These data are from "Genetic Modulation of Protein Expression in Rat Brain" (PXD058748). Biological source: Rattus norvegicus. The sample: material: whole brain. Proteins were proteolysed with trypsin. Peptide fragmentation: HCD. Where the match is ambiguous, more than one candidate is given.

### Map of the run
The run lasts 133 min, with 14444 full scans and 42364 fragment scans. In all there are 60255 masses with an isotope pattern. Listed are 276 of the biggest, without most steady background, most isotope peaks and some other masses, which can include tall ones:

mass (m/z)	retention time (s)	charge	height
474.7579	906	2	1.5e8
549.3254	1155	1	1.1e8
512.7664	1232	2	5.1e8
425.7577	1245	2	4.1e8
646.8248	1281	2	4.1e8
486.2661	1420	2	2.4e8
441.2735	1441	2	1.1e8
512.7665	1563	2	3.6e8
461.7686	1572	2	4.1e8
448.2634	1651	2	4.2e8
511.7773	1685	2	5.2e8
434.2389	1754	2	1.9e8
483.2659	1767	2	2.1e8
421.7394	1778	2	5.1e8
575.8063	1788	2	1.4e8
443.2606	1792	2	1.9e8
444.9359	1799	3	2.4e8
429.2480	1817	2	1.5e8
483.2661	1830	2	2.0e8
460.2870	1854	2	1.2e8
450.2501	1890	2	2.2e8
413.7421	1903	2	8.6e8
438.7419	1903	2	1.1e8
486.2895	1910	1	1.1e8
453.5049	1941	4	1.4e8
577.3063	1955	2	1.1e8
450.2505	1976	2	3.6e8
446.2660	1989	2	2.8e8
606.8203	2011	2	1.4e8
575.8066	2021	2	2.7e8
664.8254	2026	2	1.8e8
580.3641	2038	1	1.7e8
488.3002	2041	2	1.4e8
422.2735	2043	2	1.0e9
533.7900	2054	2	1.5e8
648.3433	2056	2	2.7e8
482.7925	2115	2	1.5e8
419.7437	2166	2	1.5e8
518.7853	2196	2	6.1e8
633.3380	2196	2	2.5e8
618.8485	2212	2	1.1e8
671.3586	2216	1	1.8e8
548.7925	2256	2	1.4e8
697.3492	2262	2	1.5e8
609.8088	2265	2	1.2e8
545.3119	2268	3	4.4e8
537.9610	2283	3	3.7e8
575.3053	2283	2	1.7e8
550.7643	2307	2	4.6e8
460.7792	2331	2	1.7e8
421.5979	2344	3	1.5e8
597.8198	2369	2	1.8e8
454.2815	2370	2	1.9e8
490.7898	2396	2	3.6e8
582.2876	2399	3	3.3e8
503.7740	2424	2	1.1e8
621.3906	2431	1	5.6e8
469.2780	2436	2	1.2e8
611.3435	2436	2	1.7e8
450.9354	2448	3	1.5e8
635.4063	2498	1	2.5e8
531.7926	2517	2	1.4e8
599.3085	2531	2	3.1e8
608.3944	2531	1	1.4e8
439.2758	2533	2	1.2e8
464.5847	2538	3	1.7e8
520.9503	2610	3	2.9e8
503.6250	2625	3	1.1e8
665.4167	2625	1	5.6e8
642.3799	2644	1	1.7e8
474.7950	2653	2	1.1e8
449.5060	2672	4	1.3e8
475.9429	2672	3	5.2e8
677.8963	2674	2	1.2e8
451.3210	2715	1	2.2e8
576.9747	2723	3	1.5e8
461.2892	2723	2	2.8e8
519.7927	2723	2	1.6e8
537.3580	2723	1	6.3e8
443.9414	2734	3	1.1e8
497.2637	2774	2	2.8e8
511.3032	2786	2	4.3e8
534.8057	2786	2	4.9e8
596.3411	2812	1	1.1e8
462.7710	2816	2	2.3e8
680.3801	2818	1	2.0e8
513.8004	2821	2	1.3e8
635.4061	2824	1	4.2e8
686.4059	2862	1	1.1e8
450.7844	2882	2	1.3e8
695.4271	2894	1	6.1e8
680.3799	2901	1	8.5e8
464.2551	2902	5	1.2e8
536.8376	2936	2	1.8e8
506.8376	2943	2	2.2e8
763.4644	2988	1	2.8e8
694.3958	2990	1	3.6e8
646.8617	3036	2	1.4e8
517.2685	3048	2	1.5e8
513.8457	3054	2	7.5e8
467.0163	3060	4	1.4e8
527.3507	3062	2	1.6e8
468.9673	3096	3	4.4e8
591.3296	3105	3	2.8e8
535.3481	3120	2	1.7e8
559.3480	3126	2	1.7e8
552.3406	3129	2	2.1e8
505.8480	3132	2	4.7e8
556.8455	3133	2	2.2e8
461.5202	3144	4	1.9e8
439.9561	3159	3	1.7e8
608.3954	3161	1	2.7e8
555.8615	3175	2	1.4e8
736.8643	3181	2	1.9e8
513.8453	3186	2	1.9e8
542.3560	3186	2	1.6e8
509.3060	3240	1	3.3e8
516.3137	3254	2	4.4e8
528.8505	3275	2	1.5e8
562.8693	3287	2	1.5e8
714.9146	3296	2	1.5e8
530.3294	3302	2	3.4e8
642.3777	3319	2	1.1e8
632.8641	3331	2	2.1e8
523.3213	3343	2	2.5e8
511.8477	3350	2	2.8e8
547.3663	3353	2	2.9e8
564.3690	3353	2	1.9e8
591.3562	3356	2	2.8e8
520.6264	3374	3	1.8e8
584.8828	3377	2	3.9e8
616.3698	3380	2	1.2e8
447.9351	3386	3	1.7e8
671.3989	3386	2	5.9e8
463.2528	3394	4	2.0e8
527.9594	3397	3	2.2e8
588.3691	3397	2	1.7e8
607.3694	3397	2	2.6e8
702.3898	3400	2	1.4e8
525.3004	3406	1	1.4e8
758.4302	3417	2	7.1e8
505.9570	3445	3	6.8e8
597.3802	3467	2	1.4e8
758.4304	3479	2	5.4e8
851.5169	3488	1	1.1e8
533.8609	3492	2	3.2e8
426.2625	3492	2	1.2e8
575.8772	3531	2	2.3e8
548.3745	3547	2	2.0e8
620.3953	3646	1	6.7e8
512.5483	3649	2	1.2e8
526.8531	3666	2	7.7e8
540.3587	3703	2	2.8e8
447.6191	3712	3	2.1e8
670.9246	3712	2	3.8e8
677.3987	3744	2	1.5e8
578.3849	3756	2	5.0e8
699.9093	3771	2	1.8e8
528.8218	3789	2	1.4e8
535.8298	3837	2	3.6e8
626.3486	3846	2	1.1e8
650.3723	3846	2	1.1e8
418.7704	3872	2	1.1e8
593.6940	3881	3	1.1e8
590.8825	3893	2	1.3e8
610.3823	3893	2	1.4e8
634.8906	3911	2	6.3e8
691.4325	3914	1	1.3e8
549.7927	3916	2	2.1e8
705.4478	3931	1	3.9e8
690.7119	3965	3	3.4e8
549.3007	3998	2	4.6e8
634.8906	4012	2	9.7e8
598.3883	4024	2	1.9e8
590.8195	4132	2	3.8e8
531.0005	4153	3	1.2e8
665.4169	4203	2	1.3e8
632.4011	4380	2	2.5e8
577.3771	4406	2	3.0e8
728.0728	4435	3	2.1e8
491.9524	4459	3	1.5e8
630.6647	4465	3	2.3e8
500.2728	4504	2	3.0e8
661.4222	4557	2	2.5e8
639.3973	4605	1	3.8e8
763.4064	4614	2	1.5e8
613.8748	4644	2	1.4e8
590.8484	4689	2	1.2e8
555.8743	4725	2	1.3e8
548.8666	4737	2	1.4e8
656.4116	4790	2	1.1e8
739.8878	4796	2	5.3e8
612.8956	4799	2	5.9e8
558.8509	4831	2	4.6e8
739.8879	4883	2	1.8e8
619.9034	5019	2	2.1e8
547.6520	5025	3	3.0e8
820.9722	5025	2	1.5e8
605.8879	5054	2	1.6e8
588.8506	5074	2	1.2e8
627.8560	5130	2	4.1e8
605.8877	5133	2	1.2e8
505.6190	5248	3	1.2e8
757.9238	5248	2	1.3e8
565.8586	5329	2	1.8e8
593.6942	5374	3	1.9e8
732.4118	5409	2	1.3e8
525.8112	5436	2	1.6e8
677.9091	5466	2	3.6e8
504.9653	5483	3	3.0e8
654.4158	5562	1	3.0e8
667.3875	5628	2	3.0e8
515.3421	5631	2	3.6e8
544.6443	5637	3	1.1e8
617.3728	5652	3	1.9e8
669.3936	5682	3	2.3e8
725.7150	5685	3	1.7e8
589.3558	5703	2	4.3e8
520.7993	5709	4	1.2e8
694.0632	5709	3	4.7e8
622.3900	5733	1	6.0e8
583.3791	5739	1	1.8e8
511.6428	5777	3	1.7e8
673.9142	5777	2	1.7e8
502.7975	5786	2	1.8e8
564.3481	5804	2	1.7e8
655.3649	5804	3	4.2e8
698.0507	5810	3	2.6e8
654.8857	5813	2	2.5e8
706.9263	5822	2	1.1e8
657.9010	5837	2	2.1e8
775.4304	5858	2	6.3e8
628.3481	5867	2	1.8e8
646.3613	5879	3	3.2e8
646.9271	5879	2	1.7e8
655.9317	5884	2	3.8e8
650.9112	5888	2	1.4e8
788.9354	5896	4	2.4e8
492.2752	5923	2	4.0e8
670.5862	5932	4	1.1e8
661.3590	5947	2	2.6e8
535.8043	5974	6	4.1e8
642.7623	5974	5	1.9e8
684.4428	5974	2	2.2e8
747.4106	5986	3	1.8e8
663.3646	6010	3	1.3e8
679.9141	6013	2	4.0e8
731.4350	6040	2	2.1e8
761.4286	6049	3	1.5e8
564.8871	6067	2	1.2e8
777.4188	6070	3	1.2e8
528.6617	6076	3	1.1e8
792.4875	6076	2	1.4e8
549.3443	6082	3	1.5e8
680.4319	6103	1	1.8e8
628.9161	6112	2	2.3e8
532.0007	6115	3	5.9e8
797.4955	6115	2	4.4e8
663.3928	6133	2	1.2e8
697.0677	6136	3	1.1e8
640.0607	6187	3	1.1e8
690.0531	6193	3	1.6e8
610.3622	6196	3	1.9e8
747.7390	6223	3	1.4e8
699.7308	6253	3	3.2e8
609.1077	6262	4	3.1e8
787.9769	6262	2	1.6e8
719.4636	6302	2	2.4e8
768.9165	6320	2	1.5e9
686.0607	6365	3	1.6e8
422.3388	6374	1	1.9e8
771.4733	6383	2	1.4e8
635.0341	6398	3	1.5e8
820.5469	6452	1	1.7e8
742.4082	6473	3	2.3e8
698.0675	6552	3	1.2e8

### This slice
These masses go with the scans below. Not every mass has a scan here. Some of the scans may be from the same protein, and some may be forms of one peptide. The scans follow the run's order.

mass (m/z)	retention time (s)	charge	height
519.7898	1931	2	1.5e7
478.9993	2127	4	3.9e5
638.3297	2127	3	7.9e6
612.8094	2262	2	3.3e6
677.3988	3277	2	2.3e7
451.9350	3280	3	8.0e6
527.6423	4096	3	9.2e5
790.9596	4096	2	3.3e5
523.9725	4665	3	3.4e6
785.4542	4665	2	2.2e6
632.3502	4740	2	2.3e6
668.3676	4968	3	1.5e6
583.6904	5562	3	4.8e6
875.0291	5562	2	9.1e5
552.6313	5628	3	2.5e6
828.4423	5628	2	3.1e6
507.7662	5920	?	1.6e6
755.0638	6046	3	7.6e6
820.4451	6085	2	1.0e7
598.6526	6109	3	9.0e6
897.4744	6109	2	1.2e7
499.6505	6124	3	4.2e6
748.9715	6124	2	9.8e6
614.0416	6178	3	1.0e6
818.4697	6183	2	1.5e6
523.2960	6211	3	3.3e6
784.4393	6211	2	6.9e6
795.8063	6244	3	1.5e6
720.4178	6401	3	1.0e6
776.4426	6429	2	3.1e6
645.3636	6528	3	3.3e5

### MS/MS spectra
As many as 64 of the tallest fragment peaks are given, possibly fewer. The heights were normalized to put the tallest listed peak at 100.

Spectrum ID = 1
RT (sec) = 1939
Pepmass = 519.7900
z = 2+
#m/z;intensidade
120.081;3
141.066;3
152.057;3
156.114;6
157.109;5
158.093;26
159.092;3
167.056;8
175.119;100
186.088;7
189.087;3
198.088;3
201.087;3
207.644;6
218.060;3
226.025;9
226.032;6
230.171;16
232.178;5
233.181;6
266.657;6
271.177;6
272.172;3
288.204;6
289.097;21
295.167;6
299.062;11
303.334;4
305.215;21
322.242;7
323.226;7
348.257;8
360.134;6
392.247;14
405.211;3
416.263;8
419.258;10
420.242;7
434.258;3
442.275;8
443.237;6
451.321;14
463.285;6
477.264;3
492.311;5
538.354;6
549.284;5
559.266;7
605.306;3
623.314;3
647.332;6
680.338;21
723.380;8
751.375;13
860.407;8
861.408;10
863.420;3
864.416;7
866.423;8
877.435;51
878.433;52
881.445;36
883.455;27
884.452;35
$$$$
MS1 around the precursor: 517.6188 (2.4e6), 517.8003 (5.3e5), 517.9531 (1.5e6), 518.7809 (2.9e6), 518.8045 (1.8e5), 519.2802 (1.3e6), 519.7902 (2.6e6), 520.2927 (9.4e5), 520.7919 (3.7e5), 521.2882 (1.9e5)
ID: [TMTpro]-SAC[Carbamidomethyl]GALR
Assignment confidence: 0.98
Lower-ranked matches: none
Peak identities:
ion	m/z
y1-H2O+	157.109
y1-NH3+	158.093
y1+	175.119
y2-NH3+	271.177
y2+	288.204
int(AC[Carbamidomethyl]G)	289.097
whole tag	305.215
int(AC[Carbamidomethyl]GA)	360.134
b1+	392.247
y4+	416.263
b2+	463.285
y5-NH3+	559.266
b3-H2O+	605.306
b3+	623.314
y6+	647.332
b4+	680.338
a5+	723.380
b5+	751.375

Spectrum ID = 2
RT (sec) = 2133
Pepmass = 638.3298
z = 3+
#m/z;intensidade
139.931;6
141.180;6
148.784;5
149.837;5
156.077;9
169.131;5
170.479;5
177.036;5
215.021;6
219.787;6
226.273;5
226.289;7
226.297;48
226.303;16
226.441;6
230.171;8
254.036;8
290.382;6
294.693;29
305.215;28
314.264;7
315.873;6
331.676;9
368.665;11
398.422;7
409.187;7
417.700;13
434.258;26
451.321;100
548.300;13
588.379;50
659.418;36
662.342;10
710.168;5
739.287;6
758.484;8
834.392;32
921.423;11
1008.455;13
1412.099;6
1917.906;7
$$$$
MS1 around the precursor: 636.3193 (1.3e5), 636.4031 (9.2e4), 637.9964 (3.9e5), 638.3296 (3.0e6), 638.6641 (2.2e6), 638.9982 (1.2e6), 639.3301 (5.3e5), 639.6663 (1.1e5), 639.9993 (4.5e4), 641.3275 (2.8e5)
ID: [TMTpro]-ENNGDSSM[Oxidation]VAHK[TMTpro]
Assignment confidence: 0.99
Lower-ranked matches: none
Peak identities:
ion	m/z
y2++	294.693
whole tag	305.215
b1+	434.258
y1+	451.321
b2+	548.300
y2+	588.379
y3+	659.418
b3+	662.342
y4+	758.484
b5+	834.392
b6+	921.423
b7+	1008.455

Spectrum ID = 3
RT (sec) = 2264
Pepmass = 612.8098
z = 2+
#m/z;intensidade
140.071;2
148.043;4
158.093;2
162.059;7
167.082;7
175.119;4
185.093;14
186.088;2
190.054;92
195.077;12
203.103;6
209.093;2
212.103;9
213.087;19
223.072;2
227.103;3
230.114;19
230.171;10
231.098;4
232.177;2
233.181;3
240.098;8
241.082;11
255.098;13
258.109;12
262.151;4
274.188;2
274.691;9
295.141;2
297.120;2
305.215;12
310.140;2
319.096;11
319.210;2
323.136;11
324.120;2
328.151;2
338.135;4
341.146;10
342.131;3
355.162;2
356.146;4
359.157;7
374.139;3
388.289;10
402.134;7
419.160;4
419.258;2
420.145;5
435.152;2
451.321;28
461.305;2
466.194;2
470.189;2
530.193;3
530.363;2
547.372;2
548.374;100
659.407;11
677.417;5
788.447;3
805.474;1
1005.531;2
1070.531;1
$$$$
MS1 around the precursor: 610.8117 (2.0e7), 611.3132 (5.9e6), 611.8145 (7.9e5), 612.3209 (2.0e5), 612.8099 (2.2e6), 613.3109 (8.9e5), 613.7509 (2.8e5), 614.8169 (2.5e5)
ID: [Acetyl]-M[Oxidation]ETQEPK[TMTpro]
Assignment confidence: 0.99
Lower-ranked matches: none
Peak identities:
ion	m/z
a1+	162.059
b1+	190.054
int(ET-CO)	203.103
int(EP-H2O)	209.093
int(TQ-H2O)	212.103
int(ET-H2O)	213.087
int(EP)	227.103
int(TQ)	230.114
int(ET)	231.098
int(QE-H2O)	240.098
b2-CH4SO+	255.098
int(QE)	258.109
whole tag	305.215
b2+	319.096
int(ETQ-H2O)	341.146
int(QEP)	355.162
b3-CH4SO+	356.146
int(ETQ)	359.157
b3-H2O+	402.134
b3+	420.145
y1+	451.321
b4-H2O+	530.193
y2-H2O+	530.363
y2+	548.374
y3-H2O+	659.407
y3+	677.417
y4-NH3+	788.447
y4+	805.474

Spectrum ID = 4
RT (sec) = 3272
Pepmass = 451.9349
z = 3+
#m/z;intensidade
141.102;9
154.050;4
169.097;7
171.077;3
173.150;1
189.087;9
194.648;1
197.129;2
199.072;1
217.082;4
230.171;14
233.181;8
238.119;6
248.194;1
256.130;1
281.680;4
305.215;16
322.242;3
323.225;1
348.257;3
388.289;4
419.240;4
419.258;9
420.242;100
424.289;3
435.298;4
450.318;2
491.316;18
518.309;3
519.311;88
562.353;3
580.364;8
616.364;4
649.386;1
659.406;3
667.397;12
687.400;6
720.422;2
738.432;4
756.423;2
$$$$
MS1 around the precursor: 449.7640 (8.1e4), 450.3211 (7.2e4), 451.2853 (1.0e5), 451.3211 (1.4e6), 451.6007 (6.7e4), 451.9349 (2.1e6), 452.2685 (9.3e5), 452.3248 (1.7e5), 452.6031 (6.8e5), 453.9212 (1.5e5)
ID: [TMTpro]-DVPASEK[TMTpro]
Assignment confidence: 0.98
Lower-ranked matches: none
Peak identities:
ion	m/z
int(PA-CO)	141.102
int(PA)	169.097
int(SE-CO)	189.087
int(VP)	197.129
int(SE-H2O)	199.072
int(SE)	217.082
int(PAS-H2O)	238.119
int(PAS)	256.130
y2-H2O++	281.680
whole tag	305.215
b1+	420.242
a2+	491.316
b2+	519.311
y2-H2O+	562.353
y2+	580.364
b3+	616.364
y3-H2O+	649.386
a4+	659.406
y3+	667.397
b4+	687.400
y4-H2O+	720.422
y4+	738.432
b5-H2O+	756.423

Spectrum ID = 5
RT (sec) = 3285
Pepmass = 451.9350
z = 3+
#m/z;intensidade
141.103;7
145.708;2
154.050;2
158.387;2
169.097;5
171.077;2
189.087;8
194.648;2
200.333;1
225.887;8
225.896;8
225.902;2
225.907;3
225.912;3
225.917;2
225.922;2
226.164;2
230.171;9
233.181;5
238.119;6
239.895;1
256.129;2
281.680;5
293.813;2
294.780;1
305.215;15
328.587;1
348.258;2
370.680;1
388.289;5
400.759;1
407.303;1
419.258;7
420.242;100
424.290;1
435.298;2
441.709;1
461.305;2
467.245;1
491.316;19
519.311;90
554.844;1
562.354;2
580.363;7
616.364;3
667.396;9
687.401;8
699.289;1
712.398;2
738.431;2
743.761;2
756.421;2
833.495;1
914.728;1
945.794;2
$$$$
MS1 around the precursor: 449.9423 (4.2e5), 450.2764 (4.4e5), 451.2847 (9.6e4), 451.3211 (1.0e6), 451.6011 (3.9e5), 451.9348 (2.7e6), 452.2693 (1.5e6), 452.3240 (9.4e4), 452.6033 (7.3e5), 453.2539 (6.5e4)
Same precursor as scan 4 and at about the same time. Recurring here: scan 4's b1+, b2+, b3+, b4+, y2+, y3+ and y4+.
ID: [TMTpro]-DVPASEK[TMTpro]
Assignment confidence: 0.98
Lower-ranked matches: none
Peak identities:
ion	m/z
int(PA-CO)	141.103
int(PA)	169.097
y1++	226.164
int(PAS-H2O)	238.119
int(PAS)	256.129
y2-H2O++	281.680
whole tag	305.215
b1+	420.242
a2+	491.316
b2+	519.311
y2-H2O+	562.354
y2+	580.363
b3+	616.364
y3+	667.396
b4+	687.401
y4+	738.431
b5-H2O+	756.421

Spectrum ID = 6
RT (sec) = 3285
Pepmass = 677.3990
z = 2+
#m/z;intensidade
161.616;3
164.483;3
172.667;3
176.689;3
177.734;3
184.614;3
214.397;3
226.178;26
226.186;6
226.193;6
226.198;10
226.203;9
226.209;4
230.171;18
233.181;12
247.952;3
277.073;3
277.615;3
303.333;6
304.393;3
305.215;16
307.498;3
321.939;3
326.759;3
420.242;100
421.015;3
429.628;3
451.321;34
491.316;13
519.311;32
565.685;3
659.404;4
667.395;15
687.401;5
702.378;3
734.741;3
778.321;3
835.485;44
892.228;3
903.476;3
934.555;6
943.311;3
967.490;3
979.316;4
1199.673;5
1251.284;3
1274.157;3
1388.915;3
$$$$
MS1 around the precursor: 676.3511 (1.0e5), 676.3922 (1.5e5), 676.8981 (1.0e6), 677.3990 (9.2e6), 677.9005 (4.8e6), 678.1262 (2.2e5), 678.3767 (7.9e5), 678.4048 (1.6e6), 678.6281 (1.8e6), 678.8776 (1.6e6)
The same neutral mass as scan 5, at another charge and at about the same time. Recurring here: that scan's b1+, b2+, b4+ and y3+.
ID: [TMTpro]-DVPASEK[TMTpro]
Assignment confidence: 0.65
Lower-ranked matches: something else [0.35]
Peak identities:
ion	m/z
whole tag	305.215
b1+	420.242
y1+	451.321
a2+	491.316
b2+	519.311
a4+	659.404
y3+	667.395
b4+	687.401
y5+	835.485
b6+	903.476
y6+	934.555

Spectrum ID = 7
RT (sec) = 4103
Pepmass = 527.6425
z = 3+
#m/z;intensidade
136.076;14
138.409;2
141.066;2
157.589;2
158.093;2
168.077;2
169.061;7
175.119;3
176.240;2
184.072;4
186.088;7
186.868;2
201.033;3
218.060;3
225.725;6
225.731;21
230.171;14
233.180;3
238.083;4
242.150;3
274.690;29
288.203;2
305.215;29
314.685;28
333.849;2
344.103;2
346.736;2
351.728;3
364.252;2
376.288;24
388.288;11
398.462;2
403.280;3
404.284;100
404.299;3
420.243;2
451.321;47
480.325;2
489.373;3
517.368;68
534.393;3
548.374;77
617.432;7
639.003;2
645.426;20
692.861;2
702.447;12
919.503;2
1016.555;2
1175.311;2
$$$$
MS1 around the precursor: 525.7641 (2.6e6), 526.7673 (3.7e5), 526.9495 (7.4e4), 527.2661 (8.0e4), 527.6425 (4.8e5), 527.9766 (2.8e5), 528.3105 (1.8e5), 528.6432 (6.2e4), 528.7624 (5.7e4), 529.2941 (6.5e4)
ID: [TMTpro]-VIQGC[Carbamidomethyl]GNPK[TMTpro]
Assignment confidence: 0.99
Lower-ranked matches: none
Peak identities:
ion	m/z
int(QG-CO)	158.093
int(QG)	186.088
int(GC[Carbamidomethyl])	218.060
int(IQ)	242.150
y2++	274.690
whole tag	305.215
a1+	376.288
b1+	404.284
y1+	451.321
a2+	489.373
b2+	517.368
y2+	548.374
a3+	617.432
b3+	645.426
b4+	702.447
b6+	919.503

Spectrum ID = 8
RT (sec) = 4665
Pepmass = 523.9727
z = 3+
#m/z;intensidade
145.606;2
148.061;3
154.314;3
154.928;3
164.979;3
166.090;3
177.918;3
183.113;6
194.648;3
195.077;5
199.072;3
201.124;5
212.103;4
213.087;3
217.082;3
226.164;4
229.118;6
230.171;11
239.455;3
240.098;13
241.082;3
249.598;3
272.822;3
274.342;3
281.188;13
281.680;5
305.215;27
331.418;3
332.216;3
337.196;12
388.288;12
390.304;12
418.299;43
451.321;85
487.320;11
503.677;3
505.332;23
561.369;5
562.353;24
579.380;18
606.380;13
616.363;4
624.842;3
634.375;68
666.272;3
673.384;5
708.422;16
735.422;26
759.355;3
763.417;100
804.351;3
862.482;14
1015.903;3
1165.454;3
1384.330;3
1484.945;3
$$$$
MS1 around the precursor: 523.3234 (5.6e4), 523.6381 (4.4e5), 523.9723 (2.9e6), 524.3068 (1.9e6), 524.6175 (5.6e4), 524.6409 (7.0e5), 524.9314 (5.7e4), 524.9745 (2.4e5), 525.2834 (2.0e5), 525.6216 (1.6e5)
ID: [TMTpro]-LSEEVEQK[TMTpro]
Assignment confidence: 0.99
Lower-ranked matches: none
Peak identities:
ion	m/z
int(SE-H2O)	199.072
int(EV-CO)	201.124
int(SE)	217.082
y1++	226.164
int(EV)	229.118
y2-NH3++	281.680
whole tag	305.215
a1+	390.304
b1+	418.299
y1+	451.321
b2-H2O+	487.320
b2+	505.332
y2-H2O+	561.369
y2-NH3+	562.353
y2+	579.380
a3+	606.380
b3-H2O+	616.363
b3+	634.375
y3+	708.422
a4+	735.422
b4+	763.417
b5+	862.482

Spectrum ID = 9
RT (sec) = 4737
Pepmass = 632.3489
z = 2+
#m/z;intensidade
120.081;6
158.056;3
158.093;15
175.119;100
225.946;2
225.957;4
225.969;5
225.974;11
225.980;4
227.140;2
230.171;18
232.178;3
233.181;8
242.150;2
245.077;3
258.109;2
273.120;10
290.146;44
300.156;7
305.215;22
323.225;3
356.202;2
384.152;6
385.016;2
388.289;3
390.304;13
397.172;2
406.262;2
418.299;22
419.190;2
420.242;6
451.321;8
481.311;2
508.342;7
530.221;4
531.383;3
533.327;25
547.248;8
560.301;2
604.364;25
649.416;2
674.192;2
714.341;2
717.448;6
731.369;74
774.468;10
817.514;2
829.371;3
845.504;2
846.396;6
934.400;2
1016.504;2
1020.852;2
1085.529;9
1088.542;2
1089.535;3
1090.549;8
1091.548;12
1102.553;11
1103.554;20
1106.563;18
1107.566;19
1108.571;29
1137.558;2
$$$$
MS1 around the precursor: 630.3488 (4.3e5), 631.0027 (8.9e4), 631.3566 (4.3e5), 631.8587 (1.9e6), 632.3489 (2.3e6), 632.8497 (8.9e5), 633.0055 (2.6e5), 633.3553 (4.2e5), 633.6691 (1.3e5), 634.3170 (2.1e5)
ID: [TMTpro]-LDALGAEDR
Assignment confidence: 0.99
Lower-ranked matches: none
Peak identities:
ion	m/z
y1-NH3+	158.093
y1+	175.119
int(ALG)	242.150
int(ED)	245.077
int(GAE)	258.109
y2-NH3+	273.120
y2+	290.146
int(DAL)	300.156
whole tag	305.215
a1+	390.304
b1+	418.299
y3+	419.190
y5-NH3+	530.221
b2+	533.327
y5+	547.248
b3+	604.364
y7-NH3+	714.341
b4+	717.448
y7+	731.369
b5+	774.468
a6+	817.514
y8-NH3+	829.371
b6+	845.504
y8+	846.396

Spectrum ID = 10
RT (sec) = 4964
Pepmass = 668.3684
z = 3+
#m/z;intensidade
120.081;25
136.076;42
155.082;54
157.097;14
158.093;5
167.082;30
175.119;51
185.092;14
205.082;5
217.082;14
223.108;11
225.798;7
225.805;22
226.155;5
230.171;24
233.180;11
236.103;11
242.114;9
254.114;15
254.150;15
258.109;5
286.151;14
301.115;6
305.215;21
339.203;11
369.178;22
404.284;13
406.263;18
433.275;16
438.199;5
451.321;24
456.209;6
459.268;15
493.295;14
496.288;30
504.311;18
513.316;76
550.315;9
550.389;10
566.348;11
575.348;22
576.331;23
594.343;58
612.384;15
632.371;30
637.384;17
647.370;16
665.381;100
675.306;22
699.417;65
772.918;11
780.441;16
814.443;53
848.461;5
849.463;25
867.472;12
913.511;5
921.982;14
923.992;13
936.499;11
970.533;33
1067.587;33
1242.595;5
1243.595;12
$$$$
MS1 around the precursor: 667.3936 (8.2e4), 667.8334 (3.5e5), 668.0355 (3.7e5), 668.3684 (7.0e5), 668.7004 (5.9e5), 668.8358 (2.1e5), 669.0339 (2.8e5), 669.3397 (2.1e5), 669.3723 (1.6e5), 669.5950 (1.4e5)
ID: [TMTpro]-TSTAPSSPGVDSVPLQR
Assignment confidence: 0.90
Lower-ranked matches: none
Peak identities:
ion	m/z
int(PG)	155.082
int(GV)	157.097
y1-NH3+	158.093
int(PS-H2O)	167.082
y1+	175.119
int(PS)	185.092
int(SPG)	242.114
int(PGV)	254.150
y2-NH3+	286.151
whole tag	305.215
int(PLQ)	339.203
int(PSSP)	369.178
b1+	406.263
int(PGVDS)	456.209
b2+	493.295
y4-NH3+	496.288
y4+	513.316
a3+	566.348
b3-H2O+	576.331
b3+	594.343
y5+	612.384
a4+	637.384
b4-H2O+	647.370
b4+	665.381
y6+	699.417
y7+	814.443
b6+	849.463
y8+	913.511
b7+	936.499
y9+	970.533
y10+	1067.587

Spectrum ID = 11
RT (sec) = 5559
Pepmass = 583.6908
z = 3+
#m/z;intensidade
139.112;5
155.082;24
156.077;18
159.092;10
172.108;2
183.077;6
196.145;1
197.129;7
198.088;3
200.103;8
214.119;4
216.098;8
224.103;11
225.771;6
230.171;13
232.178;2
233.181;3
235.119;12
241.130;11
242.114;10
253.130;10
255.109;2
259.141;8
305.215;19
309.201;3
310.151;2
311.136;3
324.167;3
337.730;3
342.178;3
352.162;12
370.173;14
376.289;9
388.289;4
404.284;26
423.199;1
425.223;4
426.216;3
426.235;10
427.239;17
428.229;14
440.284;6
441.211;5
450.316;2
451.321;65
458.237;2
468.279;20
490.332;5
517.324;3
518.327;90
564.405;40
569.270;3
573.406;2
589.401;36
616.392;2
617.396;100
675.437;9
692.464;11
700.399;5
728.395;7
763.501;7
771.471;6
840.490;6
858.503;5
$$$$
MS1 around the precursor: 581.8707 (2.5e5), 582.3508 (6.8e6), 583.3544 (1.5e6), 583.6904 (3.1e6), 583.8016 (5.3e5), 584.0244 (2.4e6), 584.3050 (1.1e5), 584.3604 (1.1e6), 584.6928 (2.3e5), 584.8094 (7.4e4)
ID: [TMTpro]-VNVPGSQAQLK[TMTpro]
Assignment confidence: 0.99
Lower-ranked matches: none
Peak identities:
ion	m/z
int(PG)	155.082
int(QA-CO)	172.108
int(VP)	197.129
int(SQ-H2O)	198.088
int(QA)	200.103
int(NV)	214.119
int(SQ)	216.098
int(PGS-H2O)	224.103
int(PGS)	242.114
whole tag	305.215
int(PGSQ)	370.173
a1+	376.289
b1+	404.284
int(PGSQA)	441.211
y1+	451.321
a2+	490.332
b2+	518.327
y2+	564.405
int(PGSQAQ)	569.270
a3+	589.401
b3+	617.396
y3-NH3+	675.437
y3+	692.464
y4+	763.501
b5+	771.471
b6-H2O+	840.490
b6+	858.503

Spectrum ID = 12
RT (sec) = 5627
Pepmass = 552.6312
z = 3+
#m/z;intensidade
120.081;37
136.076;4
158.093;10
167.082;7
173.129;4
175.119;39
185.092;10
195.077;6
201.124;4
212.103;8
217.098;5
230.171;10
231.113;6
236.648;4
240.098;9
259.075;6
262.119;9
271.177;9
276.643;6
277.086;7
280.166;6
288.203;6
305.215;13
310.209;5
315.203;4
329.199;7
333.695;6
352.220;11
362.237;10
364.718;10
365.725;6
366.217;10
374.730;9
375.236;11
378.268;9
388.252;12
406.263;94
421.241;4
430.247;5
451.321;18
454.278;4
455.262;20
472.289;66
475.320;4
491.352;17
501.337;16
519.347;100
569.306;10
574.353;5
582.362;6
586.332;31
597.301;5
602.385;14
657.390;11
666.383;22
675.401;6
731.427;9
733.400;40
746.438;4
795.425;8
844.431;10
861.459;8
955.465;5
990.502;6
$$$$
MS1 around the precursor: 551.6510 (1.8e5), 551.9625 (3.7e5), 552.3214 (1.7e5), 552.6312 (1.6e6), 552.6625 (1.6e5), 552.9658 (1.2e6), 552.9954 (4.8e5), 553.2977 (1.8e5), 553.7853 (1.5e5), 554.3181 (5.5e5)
ID: [TMTpro]-TIM[Oxidation]EQFNPSLR
Assignment confidence: 0.99
Lower-ranked matches: none
Peak identities:
ion	m/z
imm F	120.081
y1-NH3+	158.093
int(PS-H2O)	167.082
int(SL-CO)	173.129
y1+	175.119
int(PS)	185.092
int(SL)	201.124
int(NP)	212.103
y4++	236.648
int(M[Oxidation]E-H2O)	259.075
int(FN)	262.119
y2-NH3+	271.177
int(M[Oxidation]E)	277.086
y2+	288.203
whole tag	305.215
y3+	375.236
a1+	378.268
b1+	406.263
y4-H2O+	454.278
y4-NH3+	455.262
y4+	472.289
a2+	491.352
b2-H2O+	501.337
b2+	519.347
y5-NH3+	569.306
y5+	586.332
b3-CH4SO+	602.385
b3+	666.383
b4-CH4SO+	731.427
y6+	733.400
b4+	795.425
y7-NH3+	844.431
y7+	861.459
y8+	990.502

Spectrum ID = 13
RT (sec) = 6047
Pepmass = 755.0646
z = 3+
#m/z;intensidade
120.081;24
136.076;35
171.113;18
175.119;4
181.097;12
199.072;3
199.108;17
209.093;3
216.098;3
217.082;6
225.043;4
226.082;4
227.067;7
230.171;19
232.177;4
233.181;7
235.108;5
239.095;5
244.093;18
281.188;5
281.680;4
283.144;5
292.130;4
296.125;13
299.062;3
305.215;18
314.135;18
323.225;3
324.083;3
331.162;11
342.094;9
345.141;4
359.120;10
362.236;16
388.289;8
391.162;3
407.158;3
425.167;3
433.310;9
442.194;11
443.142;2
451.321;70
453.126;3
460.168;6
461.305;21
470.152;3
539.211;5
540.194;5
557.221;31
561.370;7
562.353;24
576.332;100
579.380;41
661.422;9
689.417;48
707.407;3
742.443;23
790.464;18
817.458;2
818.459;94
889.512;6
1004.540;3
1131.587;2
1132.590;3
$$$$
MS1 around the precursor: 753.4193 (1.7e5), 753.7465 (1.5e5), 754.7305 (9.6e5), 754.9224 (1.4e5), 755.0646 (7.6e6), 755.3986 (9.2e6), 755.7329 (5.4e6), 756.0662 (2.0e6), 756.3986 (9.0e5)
ID: [TMTpro]-GVDLEPTDQDFYQK[TMTpro]
Assignment confidence: 0.99
Lower-ranked matches: none
Peak identities:
ion	m/z
imm F	120.081
imm Y	136.076
int(PT-CO)	171.113
int(PT-H2O)	181.097
int(TD-H2O)	199.072
int(PT)	199.108
int(DQ-CO)	216.098
int(TD)	217.082
int(DQ)	244.093
y2-NH3++	281.680
int(YQ)	292.130
int(PTD-H2O)	296.125
whole tag	305.215
int(PTD)	314.135
int(TDQ)	345.141
int(DQD)	359.120
b1+	362.236
int(QDF)	391.162
a2+	433.310
int(PTDQ)	442.194
y1+	451.321
int(TDQD)	460.168
b2+	461.305
int(PTDQD)	557.221
y2-H2O+	561.370
y2-NH3+	562.353
b3+	576.332
y2+	579.380
a4+	661.422
b4+	689.417
y3+	742.443
a5+	790.464
b5+	818.459
y4+	889.512
y5+	1004.540
b8+	1131.587
y6+	1132.590

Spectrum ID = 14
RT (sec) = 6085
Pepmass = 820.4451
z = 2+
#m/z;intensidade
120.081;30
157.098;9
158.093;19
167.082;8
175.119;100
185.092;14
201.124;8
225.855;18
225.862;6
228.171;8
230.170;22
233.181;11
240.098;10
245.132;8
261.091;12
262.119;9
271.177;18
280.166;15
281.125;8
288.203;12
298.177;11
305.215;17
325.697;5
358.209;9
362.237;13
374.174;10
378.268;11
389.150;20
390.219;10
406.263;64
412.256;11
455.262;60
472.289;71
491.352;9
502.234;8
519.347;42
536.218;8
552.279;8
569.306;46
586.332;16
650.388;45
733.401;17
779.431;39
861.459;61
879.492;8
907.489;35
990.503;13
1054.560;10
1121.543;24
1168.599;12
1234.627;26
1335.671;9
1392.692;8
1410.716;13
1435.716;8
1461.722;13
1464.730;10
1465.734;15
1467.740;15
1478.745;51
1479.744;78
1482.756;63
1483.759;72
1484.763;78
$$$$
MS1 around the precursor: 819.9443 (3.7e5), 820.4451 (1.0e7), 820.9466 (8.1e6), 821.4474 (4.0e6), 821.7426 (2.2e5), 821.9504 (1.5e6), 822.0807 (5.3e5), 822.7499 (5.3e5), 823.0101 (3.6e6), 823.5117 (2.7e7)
Compared with scan 12, this peptide measures about 16.00 Da lighter. Shared peaks include that scan's b2+, y1+, y2+, y4+, y5+, y6+, y7+ and y8+. Moved by the same mass: that scan's b3+ to 650.388, b4+ to 779.431.
ID: [TMTpro]-TIMEQFNPSLR
Assignment confidence: 0.99
Lower-ranked matches: none
Peak identities:
ion	m/z
imm F	120.081
int(PS-CO)	157.098
y1-NH3+	158.093
int(PS-H2O)	167.082
y1+	175.119
int(PS)	185.092
int(SL)	201.124
int(IM)	245.132
int(ME)	261.091
int(FN)	262.119
y2-NH3+	271.177
int(PSL-H2O)	280.166
y2+	288.203
int(PSL)	298.177
whole tag	305.215
y3-NH3+	358.209
int(IME)	374.174
a1+	378.268
int(MEQ)	389.150
b1+	406.263
y4-NH3+	455.262
y4+	472.289
a2+	491.352
int(IMEQ)	502.234
b2+	519.347
int(MEQF)	536.218
y5-NH3+	569.306
y5+	586.332
b3+	650.388
y6+	733.401
b4+	779.431
y7+	861.459
a5+	879.492
b5+	907.489
y8+	990.503
b6+	1054.560
y9+	1121.543
b7+	1168.599
y10+	1234.627
b9-NH3+	1335.671

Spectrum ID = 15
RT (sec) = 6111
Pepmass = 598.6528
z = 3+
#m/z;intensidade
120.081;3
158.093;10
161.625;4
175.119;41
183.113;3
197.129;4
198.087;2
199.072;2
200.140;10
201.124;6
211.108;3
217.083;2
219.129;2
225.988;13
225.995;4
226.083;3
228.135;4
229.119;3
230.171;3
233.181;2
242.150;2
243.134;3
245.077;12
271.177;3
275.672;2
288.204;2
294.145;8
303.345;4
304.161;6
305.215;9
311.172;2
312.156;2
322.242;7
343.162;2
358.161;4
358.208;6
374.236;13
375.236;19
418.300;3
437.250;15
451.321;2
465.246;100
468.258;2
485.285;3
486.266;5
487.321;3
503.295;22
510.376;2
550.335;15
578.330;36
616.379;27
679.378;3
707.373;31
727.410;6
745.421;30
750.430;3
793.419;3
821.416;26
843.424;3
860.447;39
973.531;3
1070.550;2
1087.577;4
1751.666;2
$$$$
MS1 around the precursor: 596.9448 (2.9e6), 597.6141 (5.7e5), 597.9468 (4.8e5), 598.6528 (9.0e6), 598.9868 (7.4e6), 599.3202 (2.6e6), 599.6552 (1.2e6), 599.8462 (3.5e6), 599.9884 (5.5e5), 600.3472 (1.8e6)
ID: [TMTpro]-C[Carbamidomethyl]IENLDELQSLR
Assignment confidence: 0.99
Lower-ranked matches: none
Peak identities:
ion	m/z
y1-NH3+	158.093
y1+	175.119
int(SL-H2O)	183.113
int(NL-CO)	200.140
int(SL)	201.124
int(DE-CO)	217.083
int(NL)	228.135
int(LD)	229.119
int(LQ)	242.150
int(IE)	243.134
int(DE)	245.077
y2-NH3+	271.177
y2+	288.204
whole tag	305.215
int(NLD)	343.162
int(LDE)	358.161
y3-NH3+	358.208
y3+	375.236
a1+	437.250
b1+	465.246
y4-H2O+	485.285
y4-NH3+	486.266
y4+	503.295
a2+	550.335
b2+	578.330
y5+	616.379
a3+	679.378
b3+	707.373
y6-H2O+	727.410
y6+	745.421
a4+	793.419
b4+	821.416
y7-NH3+	843.424
y7+	860.447
y8+	973.531
y9-NH3+	1070.550
y9+	1087.577

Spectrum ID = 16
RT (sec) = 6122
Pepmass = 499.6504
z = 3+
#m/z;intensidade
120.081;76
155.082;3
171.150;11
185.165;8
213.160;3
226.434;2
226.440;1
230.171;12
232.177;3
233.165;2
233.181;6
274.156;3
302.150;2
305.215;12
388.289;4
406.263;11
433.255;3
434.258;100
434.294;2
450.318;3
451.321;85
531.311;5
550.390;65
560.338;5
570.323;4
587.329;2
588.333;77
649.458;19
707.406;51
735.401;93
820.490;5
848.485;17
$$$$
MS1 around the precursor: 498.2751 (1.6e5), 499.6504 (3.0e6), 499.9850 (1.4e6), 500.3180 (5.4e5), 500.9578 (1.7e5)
ID: [TMTpro]-EPGFIVVK[TMTpro]
Assignment confidence: 0.99
Lower-ranked matches: none
Peak identities:
ion	m/z
imm F	120.081
int(PG)	155.082
int(IV-CO)	185.165
int(IV)	213.160
int(PGF)	302.150
whole tag	305.215
a1+	406.263
b1+	434.258
y1-NH3+	434.294
y1+	451.321
b2+	531.311
y2+	550.390
a3+	560.338
b3-H2O+	570.323
b3+	588.333
y3+	649.458
a4+	707.406
b4+	735.401
a5+	820.490
b5+	848.485

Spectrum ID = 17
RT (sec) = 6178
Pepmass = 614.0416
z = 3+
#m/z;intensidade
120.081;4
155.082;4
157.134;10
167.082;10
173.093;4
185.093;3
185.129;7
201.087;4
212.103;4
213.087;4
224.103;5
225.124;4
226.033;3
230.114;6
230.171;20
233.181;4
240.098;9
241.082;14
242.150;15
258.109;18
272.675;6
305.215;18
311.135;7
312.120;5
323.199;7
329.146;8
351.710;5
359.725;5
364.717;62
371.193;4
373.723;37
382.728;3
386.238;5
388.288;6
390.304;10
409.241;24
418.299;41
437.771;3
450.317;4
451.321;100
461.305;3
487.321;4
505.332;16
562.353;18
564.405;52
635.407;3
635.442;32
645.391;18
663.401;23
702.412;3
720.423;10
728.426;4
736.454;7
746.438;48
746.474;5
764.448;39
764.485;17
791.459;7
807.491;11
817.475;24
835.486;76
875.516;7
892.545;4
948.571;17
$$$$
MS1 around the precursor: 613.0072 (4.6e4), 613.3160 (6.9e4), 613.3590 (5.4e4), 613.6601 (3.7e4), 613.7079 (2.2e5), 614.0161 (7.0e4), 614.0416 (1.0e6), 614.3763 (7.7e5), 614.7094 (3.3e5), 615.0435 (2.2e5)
ID: [TMTpro]-ISGTTALQEALK[TMTpro]
Assignment confidence: 0.99
Lower-ranked matches: none
Peak identities:
ion	m/z
int(TA-H2O)	155.082
int(AL-CO)	157.134
int(TA)	173.093
int(AL)	185.129
int(EA)	201.087
int(QE-CO)	230.114
int(QE-H2O)	240.098
int(LQ)	242.150
int(QE)	258.109
whole tag	305.215
int(QEA-H2O)	311.135
int(QEA)	329.146
int(LQE)	371.193
a1+	390.304
b1+	418.299
y5-H2O++	437.771
y1+	451.321
b2-H2O+	487.321
b2+	505.332
b3+	562.353
y2+	564.405
a4+	635.407
y3+	635.442
b4-H2O+	645.391
b4+	663.401
a5+	736.454
b5-H2O+	746.438
y4-H2O+	746.474
b5+	764.448
y4+	764.485
a6+	807.491
b6-H2O+	817.475
b6+	835.486
y5-NH3+	875.516
y5+	892.545
b7+	948.571

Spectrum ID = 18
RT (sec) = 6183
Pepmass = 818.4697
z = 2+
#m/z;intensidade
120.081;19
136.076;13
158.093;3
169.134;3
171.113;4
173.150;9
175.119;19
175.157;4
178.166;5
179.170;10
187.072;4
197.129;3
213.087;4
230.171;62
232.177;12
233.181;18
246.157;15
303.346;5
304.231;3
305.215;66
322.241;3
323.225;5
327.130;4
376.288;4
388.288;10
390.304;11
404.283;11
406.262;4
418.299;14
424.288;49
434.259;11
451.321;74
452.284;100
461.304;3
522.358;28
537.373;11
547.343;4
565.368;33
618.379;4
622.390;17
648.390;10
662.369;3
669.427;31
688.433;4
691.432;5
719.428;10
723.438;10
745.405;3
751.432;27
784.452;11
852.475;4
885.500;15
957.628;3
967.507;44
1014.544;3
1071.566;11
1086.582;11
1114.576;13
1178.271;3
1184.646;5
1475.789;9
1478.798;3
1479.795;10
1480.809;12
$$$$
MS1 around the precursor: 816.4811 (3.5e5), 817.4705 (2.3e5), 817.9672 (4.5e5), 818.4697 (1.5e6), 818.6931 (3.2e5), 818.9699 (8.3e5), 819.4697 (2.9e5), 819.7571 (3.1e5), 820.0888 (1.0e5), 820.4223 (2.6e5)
ID: [TMTpro]-FLGETDFAK[TMTpro]
Assignment confidence: 0.99
Lower-ranked matches: none
Peak identities:
ion	m/z
imm F	120.081
int(LG)	171.113
int(GE)	187.072
whole tag	305.215
a1+	424.288
y1+	451.321
b1+	452.284
y2+	522.358
a2+	537.373
b2+	565.368
b3+	622.390
y3+	669.427
a4+	723.438
b4+	751.432
y4+	784.452
b5+	852.475
y5+	885.500
b6+	967.507
y6+	1014.544
y7+	1071.566
a7+	1086.582
b7+	1114.576
y8+	1184.646

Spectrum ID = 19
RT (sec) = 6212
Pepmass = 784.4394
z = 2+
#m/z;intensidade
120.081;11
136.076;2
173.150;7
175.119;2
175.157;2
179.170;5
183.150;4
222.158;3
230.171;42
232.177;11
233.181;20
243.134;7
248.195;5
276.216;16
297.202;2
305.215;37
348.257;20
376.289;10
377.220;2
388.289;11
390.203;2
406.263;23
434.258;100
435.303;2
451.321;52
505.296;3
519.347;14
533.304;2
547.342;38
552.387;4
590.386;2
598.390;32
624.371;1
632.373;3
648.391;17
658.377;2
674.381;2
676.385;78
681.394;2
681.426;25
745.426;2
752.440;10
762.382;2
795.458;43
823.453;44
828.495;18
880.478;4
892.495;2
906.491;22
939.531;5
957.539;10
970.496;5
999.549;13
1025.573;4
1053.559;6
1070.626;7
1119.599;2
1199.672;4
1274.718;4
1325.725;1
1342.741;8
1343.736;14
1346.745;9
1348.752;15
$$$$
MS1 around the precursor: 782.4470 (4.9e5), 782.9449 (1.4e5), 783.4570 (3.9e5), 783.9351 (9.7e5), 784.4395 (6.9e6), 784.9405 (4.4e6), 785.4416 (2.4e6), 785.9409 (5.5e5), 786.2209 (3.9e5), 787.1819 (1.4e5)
ID: [TMTpro]-ELEFM[Oxidation]FK[TMTpro]
Assignment confidence: 0.98
Lower-ranked matches: none
Peak identities:
ion	m/z
imm F	120.081
int(LE)	243.134
whole tag	305.215
int(LEF)	390.203
a1+	406.263
b1+	434.258
y1+	451.321
a2+	519.347
b2+	547.342
y2+	598.390
a3+	648.391
b3-H2O+	658.377
b3+	676.385
y3-CH4SO+	681.426
y3+	745.426
precursor-CH4SO++	752.440
a4+	795.458
b4+	823.453
y4-CH4SO+	828.495
y4+	892.495
b5-CH4SO+	906.491
y5-CH4SO+	957.539
b5+	970.496
b6-CH4SO+	1053.559
y6-CH4SO+	1070.626

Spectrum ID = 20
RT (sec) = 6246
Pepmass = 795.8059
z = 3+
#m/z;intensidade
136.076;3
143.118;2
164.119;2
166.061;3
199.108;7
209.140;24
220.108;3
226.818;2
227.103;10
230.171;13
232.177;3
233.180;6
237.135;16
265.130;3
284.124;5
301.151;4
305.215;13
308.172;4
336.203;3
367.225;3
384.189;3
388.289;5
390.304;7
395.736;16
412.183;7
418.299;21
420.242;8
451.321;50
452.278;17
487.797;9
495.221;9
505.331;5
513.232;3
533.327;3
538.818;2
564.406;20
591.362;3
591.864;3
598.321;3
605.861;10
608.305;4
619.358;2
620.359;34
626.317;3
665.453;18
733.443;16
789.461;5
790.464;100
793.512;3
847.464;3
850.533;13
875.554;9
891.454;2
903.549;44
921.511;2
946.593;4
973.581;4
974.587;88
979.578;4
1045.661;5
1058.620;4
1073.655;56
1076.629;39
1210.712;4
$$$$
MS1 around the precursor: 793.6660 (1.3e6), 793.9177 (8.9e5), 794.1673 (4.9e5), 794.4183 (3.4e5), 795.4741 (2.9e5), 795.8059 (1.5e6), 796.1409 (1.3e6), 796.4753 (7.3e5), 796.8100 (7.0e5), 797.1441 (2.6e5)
ID: [TMTpro]-ISDLGLAVHVPEGQTIK[TMTpro]
Assignment confidence: 0.99
Lower-ranked matches: none
Peak identities:
ion	m/z
int(PE-CO)	199.108
int(VH-CO)	209.140
int(PE)	227.103
int(VH)	237.135
int(PEG)	284.124
whole tag	305.215
int(AVH)	308.172
int(VHV)	336.203
a1+	390.304
int(PEGQ)	412.183
b1+	418.299
y1+	451.321
b2+	505.331
int(PEGQT)	513.232
y7++	538.818
y2+	564.406
b9++	605.861
b3+	620.359
int(PEGQTI)	626.317
y3+	665.453
b4+	733.443
b5+	790.464
y4+	793.512
y5+	850.533
a6+	875.554
b6+	903.549
a7+	946.593
b7+	974.587
y6+	979.578
a8+	1045.661
y7-H2O+	1058.620
b8+	1073.655
y7+	1076.629
b9+	1210.712

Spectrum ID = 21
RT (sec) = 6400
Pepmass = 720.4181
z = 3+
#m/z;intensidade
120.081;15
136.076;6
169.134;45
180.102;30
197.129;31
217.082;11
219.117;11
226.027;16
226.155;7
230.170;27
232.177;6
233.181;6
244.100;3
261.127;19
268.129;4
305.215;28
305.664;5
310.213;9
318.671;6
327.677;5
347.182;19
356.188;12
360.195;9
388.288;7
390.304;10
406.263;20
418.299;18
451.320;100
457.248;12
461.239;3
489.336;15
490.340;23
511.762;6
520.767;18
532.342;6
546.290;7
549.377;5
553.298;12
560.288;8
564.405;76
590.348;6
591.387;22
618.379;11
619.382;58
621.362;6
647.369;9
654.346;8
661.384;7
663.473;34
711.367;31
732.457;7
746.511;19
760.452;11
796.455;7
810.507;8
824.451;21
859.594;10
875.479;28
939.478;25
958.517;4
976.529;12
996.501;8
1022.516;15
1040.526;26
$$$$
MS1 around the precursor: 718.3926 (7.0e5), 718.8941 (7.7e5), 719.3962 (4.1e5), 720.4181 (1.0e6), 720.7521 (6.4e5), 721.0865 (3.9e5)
ID: [TMTpro]-TM[Oxidation]TGLDTPVLM[Oxidation]VIK[TMTpro]
Assignment confidence: 0.99
Lower-ranked matches: none
Peak identities:
ion	m/z
whole tag	305.215
int(PVL)	310.213
int(VLM[Oxidation])	360.195
b1+	406.263
y1+	451.320
int(PVLM[Oxidation])	457.248
b2+	553.298
y2+	564.405
b3-CH4SO+	590.348
b4-CH4SO+	647.369
b3+	654.346
y3+	663.473
b4+	711.367
y4-CH4SO+	746.511
b5-CH4SO+	760.452
a5+	796.455
y4+	810.507
b5+	824.451
y5-CH4SO+	859.594
b6-CH4SO+	875.479
b6+	939.478
b7-CH4SO+	976.529
b7-H2O+	1022.516
b7+	1040.526

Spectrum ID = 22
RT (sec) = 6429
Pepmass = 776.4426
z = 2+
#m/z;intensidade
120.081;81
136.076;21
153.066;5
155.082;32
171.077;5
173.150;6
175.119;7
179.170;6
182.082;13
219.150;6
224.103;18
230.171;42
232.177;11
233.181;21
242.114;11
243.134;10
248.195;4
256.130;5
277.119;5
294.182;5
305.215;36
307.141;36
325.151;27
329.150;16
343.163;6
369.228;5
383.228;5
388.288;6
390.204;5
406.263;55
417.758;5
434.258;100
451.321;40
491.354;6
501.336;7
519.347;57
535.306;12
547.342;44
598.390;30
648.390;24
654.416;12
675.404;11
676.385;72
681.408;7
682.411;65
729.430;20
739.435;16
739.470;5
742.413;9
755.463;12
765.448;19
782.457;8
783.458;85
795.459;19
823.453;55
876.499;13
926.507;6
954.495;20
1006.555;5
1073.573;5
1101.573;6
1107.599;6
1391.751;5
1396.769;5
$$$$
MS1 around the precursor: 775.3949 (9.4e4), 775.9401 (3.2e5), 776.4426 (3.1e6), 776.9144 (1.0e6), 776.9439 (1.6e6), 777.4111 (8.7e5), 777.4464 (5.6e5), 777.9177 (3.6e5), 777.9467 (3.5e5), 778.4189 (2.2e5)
Compared with scan 19, this peptide measures about 15.99 Da lighter. Recurring here: that scan's b1+, b2+, b3+, b4+, y1+ and y2+. Shifted by that mass: scan 19's b5+ to 954.495, y3+ to 729.430, y4+ to 876.499.
ID: [TMTpro]-ELEFMFK[TMTpro]
Assignment confidence: 0.99
Lower-ranked matches: none
Peak identities:
ion	m/z
imm F	120.081
int(LE)	243.134
int(EF)	277.119
whole tag	305.215
int(LEF)	390.204
a1+	406.263
b1+	434.258
y1+	451.321
a2+	519.347
b2+	547.342
y2+	598.390
a3+	648.390
b3+	676.385
y3+	729.430
a4+	795.459
b4+	823.453
y4+	876.499
b5+	954.495
a6+	1073.573
b6+	1101.573

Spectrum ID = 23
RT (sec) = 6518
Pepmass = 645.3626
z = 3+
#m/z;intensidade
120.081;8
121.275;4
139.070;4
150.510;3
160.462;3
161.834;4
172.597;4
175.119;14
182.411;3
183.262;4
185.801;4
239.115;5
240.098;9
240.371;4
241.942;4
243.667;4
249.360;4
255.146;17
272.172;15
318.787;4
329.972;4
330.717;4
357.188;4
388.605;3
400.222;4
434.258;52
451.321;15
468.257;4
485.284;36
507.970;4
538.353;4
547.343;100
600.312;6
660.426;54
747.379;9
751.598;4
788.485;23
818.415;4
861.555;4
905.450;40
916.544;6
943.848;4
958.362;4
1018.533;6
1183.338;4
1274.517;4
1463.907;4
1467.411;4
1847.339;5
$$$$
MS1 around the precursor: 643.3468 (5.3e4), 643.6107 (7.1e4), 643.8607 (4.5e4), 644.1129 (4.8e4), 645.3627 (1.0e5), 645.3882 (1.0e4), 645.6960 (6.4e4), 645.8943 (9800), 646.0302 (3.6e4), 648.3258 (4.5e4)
ID: [TMTpro]-ELLQQISAFDNVPR
Assignment confidence: 0.99
Lower-ranked matches: none
Peak identities:
ion	m/z
imm F	120.081
y1+	175.119
y2-NH3+	255.146
y2+	272.172
int(QISA)	400.222
b1+	434.258
y4-NH3+	468.257
y4+	485.284
b2+	547.343
y5+	600.312
b3+	660.426
y6+	747.379
b4+	788.485
y7+	818.415
y8+	905.450
b5+	916.544
y9+	1018.533

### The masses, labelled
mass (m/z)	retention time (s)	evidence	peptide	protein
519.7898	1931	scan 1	[TMTpro]-SAC[Carbamidomethyl]GALR	Ctnnd2
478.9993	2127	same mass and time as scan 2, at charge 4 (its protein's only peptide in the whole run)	[TMTpro]-ENNGDSSM[Oxidation]VAHK[TMTpro]	Ppm1e (rests on one peptide)
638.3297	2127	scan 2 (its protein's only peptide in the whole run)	[TMTpro]-ENNGDSSM[Oxidation]VAHK[TMTpro]	Ppm1e (rests on one peptide)
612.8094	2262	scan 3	[Acetyl]-M[Oxidation]ETQEPK[TMTpro]	Nudt5
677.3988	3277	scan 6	[TMTpro]-DVPASEK[TMTpro] (uncertain)	Nucb1, if the peptide is right
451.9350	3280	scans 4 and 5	[TMTpro]-DVPASEK[TMTpro]	Nucb1
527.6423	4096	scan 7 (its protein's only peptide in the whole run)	[TMTpro]-VIQGC[Carbamidomethyl]GNPK[TMTpro]	Gpc1 (rests on one peptide)
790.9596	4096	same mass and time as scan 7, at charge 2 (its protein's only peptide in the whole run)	[TMTpro]-VIQGC[Carbamidomethyl]GNPK[TMTpro]	Gpc1 (rests on one peptide)
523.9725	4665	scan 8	[TMTpro]-LSEEVEQK[TMTpro]	Fbxo41
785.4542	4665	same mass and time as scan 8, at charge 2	[TMTpro]-LSEEVEQK[TMTpro]	Fbxo41
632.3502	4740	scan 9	[TMTpro]-LDALGAEDR	Nudt5
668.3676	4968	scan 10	[TMTpro]-TSTAPSSPGVDSVPLQR	Ctnnd2
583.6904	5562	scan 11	[TMTpro]-VNVPGSQAQLK[TMTpro]	Nucb1
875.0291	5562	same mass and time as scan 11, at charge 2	[TMTpro]-VNVPGSQAQLK[TMTpro]	Nucb1
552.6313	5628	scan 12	[TMTpro]-TIM[Oxidation]EQFNPSLR	Baiap2
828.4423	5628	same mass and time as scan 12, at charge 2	[TMTpro]-TIM[Oxidation]EQFNPSLR	Baiap2
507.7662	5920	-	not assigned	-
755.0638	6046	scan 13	[TMTpro]-GVDLEPTDQDFYQK[TMTpro]	Gprk6
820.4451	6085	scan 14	[TMTpro]-TIMEQFNPSLR	Baiap2
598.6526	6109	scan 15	[TMTpro]-C[Carbamidomethyl]IENLDELQSLR	Ppp1r7
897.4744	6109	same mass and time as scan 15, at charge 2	[TMTpro]-C[Carbamidomethyl]IENLDELQSLR	Ppp1r7
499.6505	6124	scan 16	[TMTpro]-EPGFIVVK[TMTpro]	Oxr1
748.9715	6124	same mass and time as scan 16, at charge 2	[TMTpro]-EPGFIVVK[TMTpro]	Oxr1
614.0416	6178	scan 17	[TMTpro]-ISGTTALQEALK[TMTpro]	Clip1 (or a close relative)
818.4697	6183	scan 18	[TMTpro]-FLGETDFAK[TMTpro]	Clip1
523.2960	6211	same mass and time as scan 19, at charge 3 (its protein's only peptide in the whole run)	[TMTpro]-ELEFM[Oxidation]FK[TMTpro]	Clec2l (rests on one peptide)
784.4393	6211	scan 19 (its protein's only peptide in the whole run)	[TMTpro]-ELEFM[Oxidation]FK[TMTpro]	Clec2l (rests on one peptide)
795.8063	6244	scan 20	[TMTpro]-ISDLGLAVHVPEGQTIK[TMTpro]	Gprk6
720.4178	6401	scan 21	[TMTpro]-TM[Oxidation]TGLDTPVLM[Oxidation]VIK[TMTpro]	Oxr1
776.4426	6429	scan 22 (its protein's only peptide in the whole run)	[TMTpro]-ELEFMFK[TMTpro]	Clec2l (rests on one peptide)
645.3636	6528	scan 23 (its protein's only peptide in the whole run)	[TMTpro]-ELLQQISAFDNVPR	Lyar (rests on one peptide)

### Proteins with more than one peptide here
- Scans 1 and 10: 2 peptides of Catenin delta 2 (Ctnnd2, F1M787). These scans cover residues 452-468 and 608-614 of its 1247 residues.
- Scans 3 and 9: 2 peptides of ADP-sugar pyrophosphatase (Nudt5, Q6AY63). These scans cover residues 1-7 and 182-190 of its 219 residues.
- Scans 4, 5 and 11: 2 peptides of Nucleobindin-1 (Nucb1, Q63083). These scans cover residues 218-228 and 436-442 of its 459 residues. Scan 6 may belong here too.
- Scans 13 and 20: 2 peptides of G protein-coupled receptor kinase (Gprk6, A6KAS8). These scans cover residues 327-343 and 488-501 of its 574 residues.
- Scans 16 and 21: 2 peptides of Oxidation resistance protein 1 (Oxr1, A0A0G2K7Y2). These scans cover residues 624-631 and 754-767 of its 873 residues.
- Scans 17 and 18: 2 peptides of CAP-Gly domain-containing linker protein 1 (Clip1, Q9JK25). These scans cover residues 229-237 and 346-357 of its 1320 residues. 1 of the peptides could also come from a close relative.